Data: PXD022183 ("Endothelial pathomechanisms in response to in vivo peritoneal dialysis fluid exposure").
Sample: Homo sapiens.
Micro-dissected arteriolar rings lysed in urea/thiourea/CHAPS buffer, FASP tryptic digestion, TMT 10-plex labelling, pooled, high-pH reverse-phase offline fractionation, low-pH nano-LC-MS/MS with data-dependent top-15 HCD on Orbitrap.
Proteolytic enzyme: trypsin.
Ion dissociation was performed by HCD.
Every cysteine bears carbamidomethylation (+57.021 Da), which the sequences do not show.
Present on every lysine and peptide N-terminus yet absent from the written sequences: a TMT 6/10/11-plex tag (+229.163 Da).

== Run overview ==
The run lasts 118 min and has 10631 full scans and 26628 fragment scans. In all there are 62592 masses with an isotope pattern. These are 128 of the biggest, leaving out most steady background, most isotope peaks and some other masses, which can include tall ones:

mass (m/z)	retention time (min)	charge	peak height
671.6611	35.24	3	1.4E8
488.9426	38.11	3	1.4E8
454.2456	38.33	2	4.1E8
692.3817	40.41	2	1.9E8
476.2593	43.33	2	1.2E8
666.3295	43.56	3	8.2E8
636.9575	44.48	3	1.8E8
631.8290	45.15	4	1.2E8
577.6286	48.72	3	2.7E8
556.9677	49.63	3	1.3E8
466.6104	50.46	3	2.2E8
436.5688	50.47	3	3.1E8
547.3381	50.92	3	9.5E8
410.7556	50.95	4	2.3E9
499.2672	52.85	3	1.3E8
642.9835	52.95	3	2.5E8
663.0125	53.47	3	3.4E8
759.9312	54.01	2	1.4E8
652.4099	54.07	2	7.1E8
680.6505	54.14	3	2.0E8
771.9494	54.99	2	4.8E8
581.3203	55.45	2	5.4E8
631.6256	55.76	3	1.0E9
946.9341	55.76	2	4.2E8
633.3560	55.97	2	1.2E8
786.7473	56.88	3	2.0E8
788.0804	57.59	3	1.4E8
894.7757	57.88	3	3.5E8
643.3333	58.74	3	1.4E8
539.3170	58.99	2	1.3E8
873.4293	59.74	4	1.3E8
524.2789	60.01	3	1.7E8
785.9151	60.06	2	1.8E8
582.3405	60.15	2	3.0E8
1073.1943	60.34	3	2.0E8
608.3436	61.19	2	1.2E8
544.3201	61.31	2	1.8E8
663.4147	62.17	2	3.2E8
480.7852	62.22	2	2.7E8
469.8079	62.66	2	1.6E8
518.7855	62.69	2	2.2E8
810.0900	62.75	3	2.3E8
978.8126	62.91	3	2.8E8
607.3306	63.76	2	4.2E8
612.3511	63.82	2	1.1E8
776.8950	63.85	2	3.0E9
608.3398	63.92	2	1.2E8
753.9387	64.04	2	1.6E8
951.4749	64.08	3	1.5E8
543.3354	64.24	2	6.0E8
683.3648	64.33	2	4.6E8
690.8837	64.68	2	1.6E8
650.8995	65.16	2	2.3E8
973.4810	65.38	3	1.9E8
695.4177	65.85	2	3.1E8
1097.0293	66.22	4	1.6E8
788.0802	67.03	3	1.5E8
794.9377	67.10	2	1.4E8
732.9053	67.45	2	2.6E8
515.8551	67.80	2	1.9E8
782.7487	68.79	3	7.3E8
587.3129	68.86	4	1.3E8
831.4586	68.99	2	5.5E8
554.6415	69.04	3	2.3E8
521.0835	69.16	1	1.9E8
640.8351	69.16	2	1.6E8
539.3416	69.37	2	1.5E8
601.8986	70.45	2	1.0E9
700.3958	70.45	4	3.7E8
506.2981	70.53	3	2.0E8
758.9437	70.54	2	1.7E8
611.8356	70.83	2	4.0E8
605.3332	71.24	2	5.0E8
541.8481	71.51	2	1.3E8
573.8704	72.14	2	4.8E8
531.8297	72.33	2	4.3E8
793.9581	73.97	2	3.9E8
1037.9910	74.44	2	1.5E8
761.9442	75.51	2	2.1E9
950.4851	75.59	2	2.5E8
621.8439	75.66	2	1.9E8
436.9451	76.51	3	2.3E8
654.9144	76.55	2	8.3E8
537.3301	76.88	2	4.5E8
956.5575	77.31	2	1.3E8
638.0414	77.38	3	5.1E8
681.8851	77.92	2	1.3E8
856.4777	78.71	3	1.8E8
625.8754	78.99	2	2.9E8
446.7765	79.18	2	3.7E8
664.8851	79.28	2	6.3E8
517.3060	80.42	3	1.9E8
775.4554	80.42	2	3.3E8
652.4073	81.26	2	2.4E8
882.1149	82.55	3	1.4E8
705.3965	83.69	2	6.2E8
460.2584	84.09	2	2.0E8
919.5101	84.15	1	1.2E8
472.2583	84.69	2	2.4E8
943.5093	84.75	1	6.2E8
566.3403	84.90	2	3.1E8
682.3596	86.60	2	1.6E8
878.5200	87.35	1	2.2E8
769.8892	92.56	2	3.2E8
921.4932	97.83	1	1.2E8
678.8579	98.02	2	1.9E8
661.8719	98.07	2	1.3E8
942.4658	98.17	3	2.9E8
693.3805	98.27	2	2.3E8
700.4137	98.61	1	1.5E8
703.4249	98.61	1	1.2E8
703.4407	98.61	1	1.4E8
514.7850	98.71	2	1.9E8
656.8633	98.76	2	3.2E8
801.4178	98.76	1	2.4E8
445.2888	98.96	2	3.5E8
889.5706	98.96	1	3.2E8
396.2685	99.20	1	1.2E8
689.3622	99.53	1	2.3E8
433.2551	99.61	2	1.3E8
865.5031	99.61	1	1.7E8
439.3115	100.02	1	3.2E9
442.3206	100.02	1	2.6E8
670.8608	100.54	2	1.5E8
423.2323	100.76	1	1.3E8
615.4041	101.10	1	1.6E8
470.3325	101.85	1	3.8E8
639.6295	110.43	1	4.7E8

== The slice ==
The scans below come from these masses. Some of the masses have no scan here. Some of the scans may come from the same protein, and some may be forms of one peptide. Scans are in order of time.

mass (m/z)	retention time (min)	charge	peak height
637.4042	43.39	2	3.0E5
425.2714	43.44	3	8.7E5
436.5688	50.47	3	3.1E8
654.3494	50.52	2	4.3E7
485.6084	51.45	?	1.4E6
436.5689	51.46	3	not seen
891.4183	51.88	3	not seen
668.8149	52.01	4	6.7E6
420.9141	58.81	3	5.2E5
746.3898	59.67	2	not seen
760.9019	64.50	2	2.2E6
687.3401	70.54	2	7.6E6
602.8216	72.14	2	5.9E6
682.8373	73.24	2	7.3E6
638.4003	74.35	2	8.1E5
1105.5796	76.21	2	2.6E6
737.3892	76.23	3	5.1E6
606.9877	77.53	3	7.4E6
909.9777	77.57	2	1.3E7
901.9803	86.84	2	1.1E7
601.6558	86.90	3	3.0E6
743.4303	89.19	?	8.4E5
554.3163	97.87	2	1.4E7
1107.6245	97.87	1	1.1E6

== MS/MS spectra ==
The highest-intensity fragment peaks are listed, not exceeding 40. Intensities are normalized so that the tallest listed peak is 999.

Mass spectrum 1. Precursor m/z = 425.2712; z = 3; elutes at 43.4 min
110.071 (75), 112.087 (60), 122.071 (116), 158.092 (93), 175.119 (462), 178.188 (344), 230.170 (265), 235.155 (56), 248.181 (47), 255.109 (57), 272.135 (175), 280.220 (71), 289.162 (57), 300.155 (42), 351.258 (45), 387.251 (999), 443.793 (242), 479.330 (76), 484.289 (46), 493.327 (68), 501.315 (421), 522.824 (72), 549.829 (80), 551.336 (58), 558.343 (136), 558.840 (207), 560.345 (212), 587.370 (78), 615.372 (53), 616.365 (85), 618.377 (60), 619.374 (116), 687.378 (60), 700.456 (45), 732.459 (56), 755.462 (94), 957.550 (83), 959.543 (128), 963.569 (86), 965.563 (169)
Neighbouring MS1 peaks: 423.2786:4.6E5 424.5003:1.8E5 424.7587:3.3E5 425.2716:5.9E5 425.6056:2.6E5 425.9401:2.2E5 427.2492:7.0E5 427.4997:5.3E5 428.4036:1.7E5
Rank 1: KADLVNR (confidence 99%)
From: Programmed cell death 6-interacting protein (PDCD6IP, Q8WUM4)
Annotation: 112.087 imm(R-NH3), 158.092 y1-NH3, 175.119 y1, 230.170 cleaved tag, 272.135 y2-NH3, 289.162 y2, 300.155 int(ADL), 387.251 b3++, 443.793 b4++, 484.289 y4-NH3, 493.327 b5++, 501.315 y4, 687.378 y6

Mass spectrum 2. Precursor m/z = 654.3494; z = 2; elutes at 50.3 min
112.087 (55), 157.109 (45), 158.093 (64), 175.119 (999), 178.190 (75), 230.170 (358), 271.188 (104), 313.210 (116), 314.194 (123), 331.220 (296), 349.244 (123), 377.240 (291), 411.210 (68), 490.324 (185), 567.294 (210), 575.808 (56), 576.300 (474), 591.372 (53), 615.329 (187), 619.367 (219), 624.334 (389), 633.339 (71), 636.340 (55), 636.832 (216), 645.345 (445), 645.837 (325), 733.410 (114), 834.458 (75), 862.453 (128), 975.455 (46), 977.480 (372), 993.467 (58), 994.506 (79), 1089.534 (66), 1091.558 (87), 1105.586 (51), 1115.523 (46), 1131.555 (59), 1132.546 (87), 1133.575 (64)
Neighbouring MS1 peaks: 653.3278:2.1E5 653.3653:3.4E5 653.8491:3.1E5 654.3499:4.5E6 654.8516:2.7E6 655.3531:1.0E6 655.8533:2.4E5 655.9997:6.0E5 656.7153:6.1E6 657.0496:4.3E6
Rank 1: FLENEDRR (confidence 99%)
From: Alpha-1-antitrypsin (SERPINA1, P01009)
Annotation: 112.087 imm(R-NH3), 157.109 y1-H2O, 158.093 y1-NH3, 175.119 y1, 230.170 cleaved tag, 313.210 y2-H2O, 314.194 y2-NH3, 331.220 y2, 349.244 a1, 377.240 b1, 490.324 b2, 567.294 b7++, 591.372 a3, 619.367 b3, 645.345 precursor-H2O++, 645.837 precursor-NH3++, 733.410 b4, 834.458 a5, 862.453 b5, 977.480 b6, 1105.586 a7, 1133.575 b7

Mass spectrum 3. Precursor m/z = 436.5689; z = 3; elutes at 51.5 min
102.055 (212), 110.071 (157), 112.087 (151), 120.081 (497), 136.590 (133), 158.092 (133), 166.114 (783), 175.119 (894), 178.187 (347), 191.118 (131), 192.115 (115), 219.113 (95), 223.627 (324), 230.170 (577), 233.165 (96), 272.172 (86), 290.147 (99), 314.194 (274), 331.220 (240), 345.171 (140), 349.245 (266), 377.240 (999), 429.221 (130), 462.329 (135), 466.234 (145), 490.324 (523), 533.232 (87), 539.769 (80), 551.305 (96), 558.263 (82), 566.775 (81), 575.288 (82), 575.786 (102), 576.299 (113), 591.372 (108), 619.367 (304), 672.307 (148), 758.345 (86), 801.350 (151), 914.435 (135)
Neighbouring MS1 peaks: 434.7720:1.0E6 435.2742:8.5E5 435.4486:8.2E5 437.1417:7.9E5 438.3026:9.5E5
Same neutral mass as scan 2, in a different charge state. Shared peaks include scan 2's b1, b2, b3, y1 and y2.
Rank 1: FLENEDRR (confidence 99%)
From: Alpha-1-antitrypsin (SERPINA1, P01009)
Annotation: 102.055 imm(E), 112.087 imm(R-NH3), 120.081 imm(F), 158.092 y1-NH3, 166.114 y2++, 175.119 y1, 223.627 y3++, 230.170 cleaved tag, 314.194 y2-NH3, 331.220 y2, 345.171 y5++, 349.245 a1, 377.240 b1, 429.221 y3-NH3, 462.329 a2, 466.234 y7++, 490.324 b2, 558.263 y4-NH3, 575.288 y4, 591.372 a3, 619.367 b3, 672.307 y5-NH3, 801.350 y6-NH3, 914.435 y7-NH3

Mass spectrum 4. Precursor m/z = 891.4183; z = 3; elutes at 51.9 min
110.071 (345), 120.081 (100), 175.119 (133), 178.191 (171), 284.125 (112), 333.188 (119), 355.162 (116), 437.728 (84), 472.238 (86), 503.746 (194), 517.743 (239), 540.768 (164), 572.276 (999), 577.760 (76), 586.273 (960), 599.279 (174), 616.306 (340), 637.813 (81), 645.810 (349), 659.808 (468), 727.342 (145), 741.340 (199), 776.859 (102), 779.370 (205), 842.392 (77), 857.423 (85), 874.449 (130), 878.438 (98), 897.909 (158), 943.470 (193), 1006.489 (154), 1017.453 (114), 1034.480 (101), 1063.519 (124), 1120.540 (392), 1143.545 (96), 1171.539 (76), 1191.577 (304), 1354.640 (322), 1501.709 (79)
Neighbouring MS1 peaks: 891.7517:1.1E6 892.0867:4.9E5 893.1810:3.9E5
Rank 1: TREEECHFYAGGQVYPGEASR (confidence 99%)
From: Peroxiredoxin-4 (PRDX4, Q13162)
Annotation: 110.071 imm(H), 120.081 imm(F), 175.119 y1, 284.125 int(PGE), 333.188 y3, 355.162 int(PGEA), 437.728 b5++, 517.743 b6++, 577.760 b7-NH3++, 586.273 b7++, 599.279 y6-NH3, 616.306 y6, 659.808 b8++, 741.340 b9++, 776.859 b10++, 779.370 y7, 857.423 b5-NH3, 874.449 b5, 878.438 y8, 897.909 b13++, 1006.489 y9, 1017.453 b6-NH3, 1034.480 b6, 1063.519 y10, 1120.540 y11, 1143.545 a7, 1171.539 b7, 1191.577 y12, 1354.640 y13, 1501.709 y14

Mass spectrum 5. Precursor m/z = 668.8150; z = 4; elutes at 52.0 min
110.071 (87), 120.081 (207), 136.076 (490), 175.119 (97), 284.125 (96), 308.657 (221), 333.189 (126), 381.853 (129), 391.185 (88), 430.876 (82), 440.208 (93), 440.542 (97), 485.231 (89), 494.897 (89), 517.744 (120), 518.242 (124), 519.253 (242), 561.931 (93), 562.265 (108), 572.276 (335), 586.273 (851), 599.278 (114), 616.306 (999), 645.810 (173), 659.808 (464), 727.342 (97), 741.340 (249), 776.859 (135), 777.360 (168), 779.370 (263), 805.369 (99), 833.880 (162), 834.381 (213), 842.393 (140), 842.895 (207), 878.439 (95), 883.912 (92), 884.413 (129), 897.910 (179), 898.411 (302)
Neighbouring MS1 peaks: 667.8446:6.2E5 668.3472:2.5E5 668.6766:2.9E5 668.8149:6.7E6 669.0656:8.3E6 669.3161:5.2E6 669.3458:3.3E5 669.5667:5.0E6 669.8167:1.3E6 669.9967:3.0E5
The same neutral mass as scan 4, at another charge and at about the same time. The peaks in common include scan 4's b9++, b10++, b13++, y1, y3, y6, y7 and y8.
Rank 1: TREEECHFYAGGQVYPGEASR (confidence 99%)
From: Peroxiredoxin-4 (PRDX4, Q13162)
Annotation: 110.071 imm(H), 120.081 imm(F), 136.076 imm(Y), 175.119 y1, 284.125 int(PGE), 308.657 y6++, 333.189 y3, 391.185 b7+++, 440.208 b8+++, 440.542 b8+++ isotope, 517.744 b6++, 518.242 b10+++, 519.253 y5, 586.273 b7++, 599.278 y6-NH3, 616.306 y6, 659.808 b8++, 741.340 b9++, 776.859 b10++, 777.360 b10++ isotope, 779.370 y7, 805.369 b11++, 833.880 b12++, 834.381 b12++ isotope, 878.439 y8, 897.910 b13++, 898.411 b13++ isotope

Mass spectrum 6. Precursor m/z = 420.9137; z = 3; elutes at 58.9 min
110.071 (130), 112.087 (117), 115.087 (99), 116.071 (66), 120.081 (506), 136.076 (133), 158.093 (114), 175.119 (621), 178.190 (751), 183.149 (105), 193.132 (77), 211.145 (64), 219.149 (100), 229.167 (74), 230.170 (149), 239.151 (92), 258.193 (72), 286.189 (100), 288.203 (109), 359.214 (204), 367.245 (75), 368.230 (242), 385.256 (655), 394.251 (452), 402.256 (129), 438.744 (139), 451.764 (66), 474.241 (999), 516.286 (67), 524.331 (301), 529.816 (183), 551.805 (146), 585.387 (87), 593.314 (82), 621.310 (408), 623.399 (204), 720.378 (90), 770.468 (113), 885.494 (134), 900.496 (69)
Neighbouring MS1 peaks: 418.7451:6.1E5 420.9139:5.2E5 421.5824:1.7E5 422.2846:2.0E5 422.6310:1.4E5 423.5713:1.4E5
Rank 1: EDFVRPLR (confidence 99%)
From: NFX1-type zinc finger-containing protein 1 (ZNFX1, Q9P2E3)
Annotation: 112.087 imm(R-NH3), 120.081 imm(F), 158.093 y1-NH3, 175.119 y1, 183.149 int(PL-CO), 193.132 y3++, 211.145 int(PL), 230.170 cleaved tag, 288.203 y2, 359.214 b1, 367.245 y3-H2O, 368.230 y3-NH3, 385.256 y3, 394.251 y6++, 438.744 b5++, 451.764 y7++, 474.241 b2, 524.331 y4-NH3, 593.314 a3, 621.310 b3, 623.399 y5-NH3, 720.378 b4, 770.468 y6-NH3, 885.494 y7-NH3

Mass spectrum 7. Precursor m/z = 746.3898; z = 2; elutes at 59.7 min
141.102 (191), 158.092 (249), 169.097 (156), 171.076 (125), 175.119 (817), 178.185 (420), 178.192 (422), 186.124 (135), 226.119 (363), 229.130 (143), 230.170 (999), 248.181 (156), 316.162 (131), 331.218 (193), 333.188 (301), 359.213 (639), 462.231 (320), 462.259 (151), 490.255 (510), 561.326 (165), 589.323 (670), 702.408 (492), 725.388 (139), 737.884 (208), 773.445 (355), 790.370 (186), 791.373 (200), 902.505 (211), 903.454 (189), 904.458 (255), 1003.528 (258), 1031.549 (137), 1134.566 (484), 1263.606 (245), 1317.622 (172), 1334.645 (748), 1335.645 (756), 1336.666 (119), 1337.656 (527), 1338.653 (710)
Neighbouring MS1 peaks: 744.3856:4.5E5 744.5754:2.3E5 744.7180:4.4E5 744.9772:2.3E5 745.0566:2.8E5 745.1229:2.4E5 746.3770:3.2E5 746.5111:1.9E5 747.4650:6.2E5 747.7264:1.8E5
Rank 1: EMVLAQEESAR (confidence 99%)
From: ELKS/Rab6-interacting/CAST family member 1 (ERC1, Q8IUD2)
Annotation: 158.092 y1-NH3, 175.119 y1, 229.130 y2-NH3, 230.170 cleaved tag, 316.162 y3-NH3, 331.218 a1, 333.188 y3, 359.213 b1, 462.231 y4, 462.259 a2, 490.255 b2, 561.326 a3, 589.323 b3, 702.408 b4, 773.445 b5, 790.370 y7, 903.454 y8

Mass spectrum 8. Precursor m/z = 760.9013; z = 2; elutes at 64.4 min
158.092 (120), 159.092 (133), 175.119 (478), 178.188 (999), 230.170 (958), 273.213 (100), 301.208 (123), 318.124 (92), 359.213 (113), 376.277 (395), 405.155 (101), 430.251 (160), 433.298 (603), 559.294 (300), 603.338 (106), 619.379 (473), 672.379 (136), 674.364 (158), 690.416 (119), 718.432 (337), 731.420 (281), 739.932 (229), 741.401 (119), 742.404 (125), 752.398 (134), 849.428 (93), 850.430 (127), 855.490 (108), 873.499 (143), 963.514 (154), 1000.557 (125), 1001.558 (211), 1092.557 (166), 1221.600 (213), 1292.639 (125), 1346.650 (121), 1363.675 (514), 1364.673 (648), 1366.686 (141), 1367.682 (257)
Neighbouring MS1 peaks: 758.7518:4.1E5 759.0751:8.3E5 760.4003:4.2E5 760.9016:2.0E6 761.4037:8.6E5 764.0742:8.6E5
Rank 1: AEELSIQVSCR (confidence 99%)
From: Lymphatic vessel endothelial hyaluronic acid receptor 1 (LYVE1, Q9Y5Y7)
Annotation: 158.092 y1-NH3, 175.119 y1, 230.170 cleaved tag, 273.213 a1, 301.208 b1, 318.124 y2-NH3, 405.155 y3-NH3, 430.251 b2, 559.294 b3, 672.379 b4, 741.401 b5-H2O, 849.428 y7, 1000.557 b7

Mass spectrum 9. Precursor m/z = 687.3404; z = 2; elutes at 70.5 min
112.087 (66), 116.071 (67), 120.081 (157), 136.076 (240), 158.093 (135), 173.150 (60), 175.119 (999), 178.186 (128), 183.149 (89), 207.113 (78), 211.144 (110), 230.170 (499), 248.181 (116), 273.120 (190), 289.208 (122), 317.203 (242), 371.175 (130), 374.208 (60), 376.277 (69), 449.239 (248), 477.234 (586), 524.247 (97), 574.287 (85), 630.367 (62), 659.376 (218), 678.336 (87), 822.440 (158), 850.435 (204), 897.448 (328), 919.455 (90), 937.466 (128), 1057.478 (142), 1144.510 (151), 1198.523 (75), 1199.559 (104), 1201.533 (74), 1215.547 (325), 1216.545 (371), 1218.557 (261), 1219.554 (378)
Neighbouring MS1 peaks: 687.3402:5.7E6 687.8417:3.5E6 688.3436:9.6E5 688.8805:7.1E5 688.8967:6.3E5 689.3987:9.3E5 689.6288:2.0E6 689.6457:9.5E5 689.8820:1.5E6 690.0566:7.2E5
Rank 1: SCPLYSFDR (confidence 99%)
From: Integrin alpha-7 (ITGA7, Q13683)
Annotation: 112.087 imm(R-NH3), 120.081 imm(F), 136.076 imm(Y), 158.093 y1-NH3, 175.119 y1, 183.149 int(PL-CO), 211.144 int(PL), 230.170 cleaved tag, 273.120 y2-NH3, 289.208 a1, 317.203 b1, 371.175 int(CPL), 374.208 int(PLY), 449.239 a2, 477.234 b2, 524.247 y4, 574.287 b3, 678.336 precursor-H2O++, 822.440 a5, 850.435 b5, 897.448 y7, 919.455 b6-H2O, 937.466 b6, 1057.478 y8, 1199.559 b8

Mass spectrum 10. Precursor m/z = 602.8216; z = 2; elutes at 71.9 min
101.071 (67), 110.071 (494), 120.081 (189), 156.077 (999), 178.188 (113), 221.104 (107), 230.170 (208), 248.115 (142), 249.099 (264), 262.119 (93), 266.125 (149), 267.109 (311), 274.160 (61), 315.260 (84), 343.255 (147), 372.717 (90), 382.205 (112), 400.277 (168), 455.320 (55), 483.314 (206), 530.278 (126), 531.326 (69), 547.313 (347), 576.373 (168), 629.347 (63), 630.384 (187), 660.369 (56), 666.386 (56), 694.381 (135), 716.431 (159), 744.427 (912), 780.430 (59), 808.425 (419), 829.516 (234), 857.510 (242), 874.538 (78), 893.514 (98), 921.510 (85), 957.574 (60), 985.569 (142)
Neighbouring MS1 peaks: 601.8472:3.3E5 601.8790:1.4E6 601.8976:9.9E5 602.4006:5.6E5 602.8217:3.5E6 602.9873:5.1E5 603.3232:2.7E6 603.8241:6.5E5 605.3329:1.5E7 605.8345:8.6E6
Rank 1: LGM(ox)FNIQH (confidence 99%)
From: Alpha-1-antitrypsin (SERPINA1, P01009)
Annotation: 101.071 imm(Q), 110.071 imm(H), 120.081 imm(F), 156.077 y1, 230.170 cleaved tag, 262.119 int(FN), 266.125 y2-H2O, 267.109 y2-NH3, 315.260 a1, 343.255 b1, 400.277 b2, 483.314 b3-CH4SO, 547.313 b3, 630.384 b4-CH4SO, 666.386 a4, 694.381 b4, 744.427 b5-CH4SO, 780.430 a5, 808.425 b5, 857.510 b6-CH4SO, 893.514 a6, 921.510 b6, 985.569 b7-CH4SO

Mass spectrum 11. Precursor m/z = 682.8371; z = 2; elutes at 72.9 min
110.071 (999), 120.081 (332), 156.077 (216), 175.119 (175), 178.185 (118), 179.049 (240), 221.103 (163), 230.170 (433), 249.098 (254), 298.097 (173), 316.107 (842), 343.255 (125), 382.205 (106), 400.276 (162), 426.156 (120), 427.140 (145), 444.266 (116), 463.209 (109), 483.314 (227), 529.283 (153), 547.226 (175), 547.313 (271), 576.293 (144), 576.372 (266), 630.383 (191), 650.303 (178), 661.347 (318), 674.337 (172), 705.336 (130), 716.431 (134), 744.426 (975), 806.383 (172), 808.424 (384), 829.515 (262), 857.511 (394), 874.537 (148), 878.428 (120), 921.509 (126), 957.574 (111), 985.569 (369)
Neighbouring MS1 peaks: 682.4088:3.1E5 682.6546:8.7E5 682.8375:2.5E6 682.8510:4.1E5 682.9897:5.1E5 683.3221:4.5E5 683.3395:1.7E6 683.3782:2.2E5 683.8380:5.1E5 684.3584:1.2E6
Against scan 10, the neutral mass is about 160.03 Da heavier. The peaks in common include that scan's b1, b2, b3, b5 and b6. Shifted by that mass: scan 10's y1 to 316.107 (y2 here).
Rank 1: LGM(ox)FNIQHC (confidence 99%)
From: Alpha-1-antitrypsin (SERPINA1, P01009)
Annotation: 110.071 imm(H), 120.081 imm(F), 179.049 y1, 230.170 cleaved tag, 298.097 y2-H2O, 316.107 y2, 343.255 b1, 400.276 b2, 426.156 y3-H2O, 427.140 y3-NH3, 483.314 b3-CH4SO, 547.313 b3, 630.383 b4-CH4SO, 744.426 b5-CH4SO, 808.424 b5, 857.511 b6-CH4SO, 921.509 b6, 985.569 b7-CH4SO

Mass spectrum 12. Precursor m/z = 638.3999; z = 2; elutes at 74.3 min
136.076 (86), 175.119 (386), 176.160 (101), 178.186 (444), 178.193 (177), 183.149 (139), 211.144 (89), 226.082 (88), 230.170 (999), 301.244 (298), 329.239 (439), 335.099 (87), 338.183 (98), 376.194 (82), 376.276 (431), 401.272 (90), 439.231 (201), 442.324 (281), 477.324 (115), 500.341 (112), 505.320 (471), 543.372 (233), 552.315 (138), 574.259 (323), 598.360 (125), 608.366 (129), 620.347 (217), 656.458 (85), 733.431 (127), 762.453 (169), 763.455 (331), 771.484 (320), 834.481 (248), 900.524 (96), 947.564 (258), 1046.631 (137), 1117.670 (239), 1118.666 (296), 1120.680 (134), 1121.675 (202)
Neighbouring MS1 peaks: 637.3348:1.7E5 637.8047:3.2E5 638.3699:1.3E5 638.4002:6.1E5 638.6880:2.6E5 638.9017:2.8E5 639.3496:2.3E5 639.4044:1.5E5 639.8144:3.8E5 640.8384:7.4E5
Rank 1: VLTIDEK (confidence 99%)
From: Alpha-1-antitrypsin (SERPINA1, P01009) (or a close relative)
Annotation: 230.170 cleaved tag, 301.244 a1, 329.239 b1, 376.276 y1, 442.324 b2, 505.320 y2, 543.372 b3, 620.347 y3, 656.458 b4, 733.431 y4, 771.484 b5, 834.481 y5, 900.524 b6, 947.564 y6

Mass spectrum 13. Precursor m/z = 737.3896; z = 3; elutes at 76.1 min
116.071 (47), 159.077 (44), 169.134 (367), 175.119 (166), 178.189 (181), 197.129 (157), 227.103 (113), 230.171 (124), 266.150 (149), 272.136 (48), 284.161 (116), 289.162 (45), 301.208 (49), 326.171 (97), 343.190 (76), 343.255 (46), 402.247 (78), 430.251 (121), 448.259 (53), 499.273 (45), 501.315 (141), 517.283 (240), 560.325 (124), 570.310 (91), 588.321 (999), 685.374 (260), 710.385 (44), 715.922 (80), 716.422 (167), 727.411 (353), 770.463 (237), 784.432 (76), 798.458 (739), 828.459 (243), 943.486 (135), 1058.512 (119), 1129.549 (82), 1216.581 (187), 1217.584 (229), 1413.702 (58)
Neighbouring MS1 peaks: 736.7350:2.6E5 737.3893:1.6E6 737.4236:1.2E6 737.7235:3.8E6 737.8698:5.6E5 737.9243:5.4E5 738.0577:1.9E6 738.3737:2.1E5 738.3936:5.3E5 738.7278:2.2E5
Rank 1: AESAPLPVSADDTPEVLNR (confidence 99%)
From: Phosphatidate cytidylyltransferase 2 (CDS2, O95674)
Annotation: 159.077 int(SA), 169.134 int(PV-CO), 175.119 y1, 197.129 int(PV), 227.103 int(PE), 230.171 cleaved tag, 266.150 int(PVS-H2O), 272.136 y2-NH3, 284.161 int(PVS), 289.162 y2, 301.208 b1, 326.171 int(PEV), 402.247 y3, 430.251 b2, 499.273 b3-H2O, 501.315 y4, 517.283 b3, 560.325 a4, 570.310 b4-H2O, 588.321 b4, 685.374 b5, 710.385 y6-NH3, 727.411 y6, 770.463 a6, 798.458 b6, 828.459 y7, 943.486 y8, 1058.512 y9, 1129.549 y10, 1216.581 y11, 1217.584 y11 isotope

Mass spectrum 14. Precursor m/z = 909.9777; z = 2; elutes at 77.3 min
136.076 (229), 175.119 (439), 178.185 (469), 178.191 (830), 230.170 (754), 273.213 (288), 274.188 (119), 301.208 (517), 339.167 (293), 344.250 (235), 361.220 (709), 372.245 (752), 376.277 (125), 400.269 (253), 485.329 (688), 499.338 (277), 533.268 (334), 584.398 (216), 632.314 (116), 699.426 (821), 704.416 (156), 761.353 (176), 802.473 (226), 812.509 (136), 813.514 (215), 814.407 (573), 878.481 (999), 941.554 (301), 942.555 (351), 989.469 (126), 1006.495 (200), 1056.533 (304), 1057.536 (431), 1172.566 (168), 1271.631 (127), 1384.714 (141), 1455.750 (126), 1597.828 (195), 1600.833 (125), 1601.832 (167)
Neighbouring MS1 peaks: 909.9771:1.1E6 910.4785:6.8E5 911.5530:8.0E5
Rank 1: AALVDLEPGTM(ox)DSVR (confidence 98%)
From: Tubulin beta-6 chain (TUBB6, Q9BUF5)
Annotation: 175.119 y1, 230.170 cleaved tag, 273.213 a1, 274.188 y2, 301.208 b1, 344.250 a2, 361.220 y3, 372.245 b2, 485.329 b3, 584.398 b4, 699.426 b5, 812.509 b6, 814.407 y8-CH4SO, 941.554 b7, 942.555 b7 isotope, 1056.533 y10-CH4SO

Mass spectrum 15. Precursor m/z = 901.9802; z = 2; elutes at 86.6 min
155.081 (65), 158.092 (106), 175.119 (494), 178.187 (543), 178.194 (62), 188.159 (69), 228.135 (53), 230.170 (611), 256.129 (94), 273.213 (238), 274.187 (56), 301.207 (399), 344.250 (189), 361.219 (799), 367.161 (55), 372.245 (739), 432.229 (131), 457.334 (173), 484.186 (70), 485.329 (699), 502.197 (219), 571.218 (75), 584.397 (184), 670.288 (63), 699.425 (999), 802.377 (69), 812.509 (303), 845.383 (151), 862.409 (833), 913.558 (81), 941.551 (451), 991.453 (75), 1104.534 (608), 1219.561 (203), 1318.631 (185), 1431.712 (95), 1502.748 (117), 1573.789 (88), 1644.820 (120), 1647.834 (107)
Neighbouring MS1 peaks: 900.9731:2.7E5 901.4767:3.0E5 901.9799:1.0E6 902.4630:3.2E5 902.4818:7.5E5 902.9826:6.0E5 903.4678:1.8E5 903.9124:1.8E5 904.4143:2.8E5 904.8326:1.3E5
Compared with scan 14, this peptide measures about 16.00 Da lighter. Recurring here: that scan's b3, b4, b5, b6, b7, y1, y2 and y3.
Rank 1: AALVDLEPGTMDSVR (confidence 99%)
From: Tubulin beta-6 chain (TUBB6, Q9BUF5)
Annotation: 155.081 int(PG), 158.092 y1-NH3, 175.119 y1, 230.170 cleaved tag, 256.129 int(PGT), 273.213 a1, 274.187 y2, 301.207 b1, 344.250 a2, 361.219 y3, 372.245 b2, 457.334 a3, 485.329 b3, 502.197 int(PGTMD), 584.397 b4, 699.425 b5, 812.509 b6, 845.383 y8-NH3, 862.409 y8, 913.558 a7, 941.551 b7, 991.453 y9, 1104.534 y10, 1219.561 y11, 1318.631 y12, 1431.712 y13, 1502.748 y14

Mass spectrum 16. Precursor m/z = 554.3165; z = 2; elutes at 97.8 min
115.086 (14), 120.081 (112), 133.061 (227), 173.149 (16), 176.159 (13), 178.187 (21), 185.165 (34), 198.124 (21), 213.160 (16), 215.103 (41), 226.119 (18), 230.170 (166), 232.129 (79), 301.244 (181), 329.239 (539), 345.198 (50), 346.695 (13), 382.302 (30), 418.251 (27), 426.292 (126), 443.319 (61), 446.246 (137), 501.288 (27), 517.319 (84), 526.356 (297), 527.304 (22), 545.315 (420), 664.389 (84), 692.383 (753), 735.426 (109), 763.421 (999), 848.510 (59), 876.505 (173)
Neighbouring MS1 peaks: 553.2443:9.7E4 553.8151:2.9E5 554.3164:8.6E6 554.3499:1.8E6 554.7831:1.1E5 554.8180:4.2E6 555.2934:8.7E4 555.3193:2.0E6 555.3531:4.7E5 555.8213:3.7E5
Rank 1: DTVFALVN (confidence 99%)
From: Alpha-1-antitrypsin (SERPINA1, P01009)
Annotation: 120.081 imm(F), 133.061 y1, 185.165 int(LV-CO), 213.160 int(LV), 215.103 y2-NH3, 230.170 cleaved tag, 232.129 y2, 345.198 b1, 418.251 a2, 446.246 b2, 517.319 a3, 527.304 b3-H2O, 545.315 b3, 664.389 a4, 692.383 b4, 735.426 a5, 763.421 b5, 848.510 a6, 876.505 b6

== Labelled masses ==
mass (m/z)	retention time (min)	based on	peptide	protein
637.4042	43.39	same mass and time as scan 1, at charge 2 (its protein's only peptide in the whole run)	KADLVNR	PDCD6IP (rests on one peptide)
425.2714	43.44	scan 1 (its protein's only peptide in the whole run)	KADLVNR	PDCD6IP (rests on one peptide)
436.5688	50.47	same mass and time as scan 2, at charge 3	FLENEDRR	SERPINA1
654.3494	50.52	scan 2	FLENEDRR	SERPINA1
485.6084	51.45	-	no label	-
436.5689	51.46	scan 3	FLENEDRR	SERPINA1
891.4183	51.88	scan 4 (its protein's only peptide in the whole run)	TREEECHFYAGGQVYPGEASR	PRDX4 (rests on one peptide)
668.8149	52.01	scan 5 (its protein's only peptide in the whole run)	TREEECHFYAGGQVYPGEASR	PRDX4 (rests on one peptide)
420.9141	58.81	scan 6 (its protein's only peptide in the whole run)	EDFVRPLR	ZNFX1 (rests on one peptide)
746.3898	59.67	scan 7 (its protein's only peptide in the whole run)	EMVLAQEESAR	ERC1 (rests on one peptide)
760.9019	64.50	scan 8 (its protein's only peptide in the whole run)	AEELSIQVSCR	LYVE1 (rests on one peptide)
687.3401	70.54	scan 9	SCPLYSFDR	ITGA7
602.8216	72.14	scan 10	LGM(ox)FNIQH	SERPINA1
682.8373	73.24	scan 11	LGM(ox)FNIQHC	SERPINA1
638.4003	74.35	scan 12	VLTIDEK	SERPINA1 (or a close relative)
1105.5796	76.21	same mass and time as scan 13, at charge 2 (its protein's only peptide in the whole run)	AESAPLPVSADDTPEVLNR	CDS2 (rests on one peptide)
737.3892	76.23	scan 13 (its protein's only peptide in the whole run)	AESAPLPVSADDTPEVLNR	CDS2 (rests on one peptide)
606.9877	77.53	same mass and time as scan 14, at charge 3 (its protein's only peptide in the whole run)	AALVDLEPGTM(ox)DSVR	TUBB6 (rests on one peptide)
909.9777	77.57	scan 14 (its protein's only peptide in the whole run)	AALVDLEPGTM(ox)DSVR	TUBB6 (rests on one peptide)
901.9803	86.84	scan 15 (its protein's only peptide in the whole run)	AALVDLEPGTMDSVR	TUBB6 (rests on one peptide)
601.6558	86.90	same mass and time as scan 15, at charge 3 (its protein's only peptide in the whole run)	AALVDLEPGTMDSVR	TUBB6 (rests on one peptide)
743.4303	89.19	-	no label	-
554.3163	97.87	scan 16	DTVFALVN	SERPINA1
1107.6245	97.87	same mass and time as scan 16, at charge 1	DTVFALVN	SERPINA1

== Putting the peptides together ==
- Scans 2, 3, 10, 11, 12 and 16: 5 peptides of Alpha-1-antitrypsin (SERPINA1, P01009). These scans cover residues 203-210, 248-256, 299-306 and 361-367 of its 418 residues. 1 of the peptides could also come from a close relative.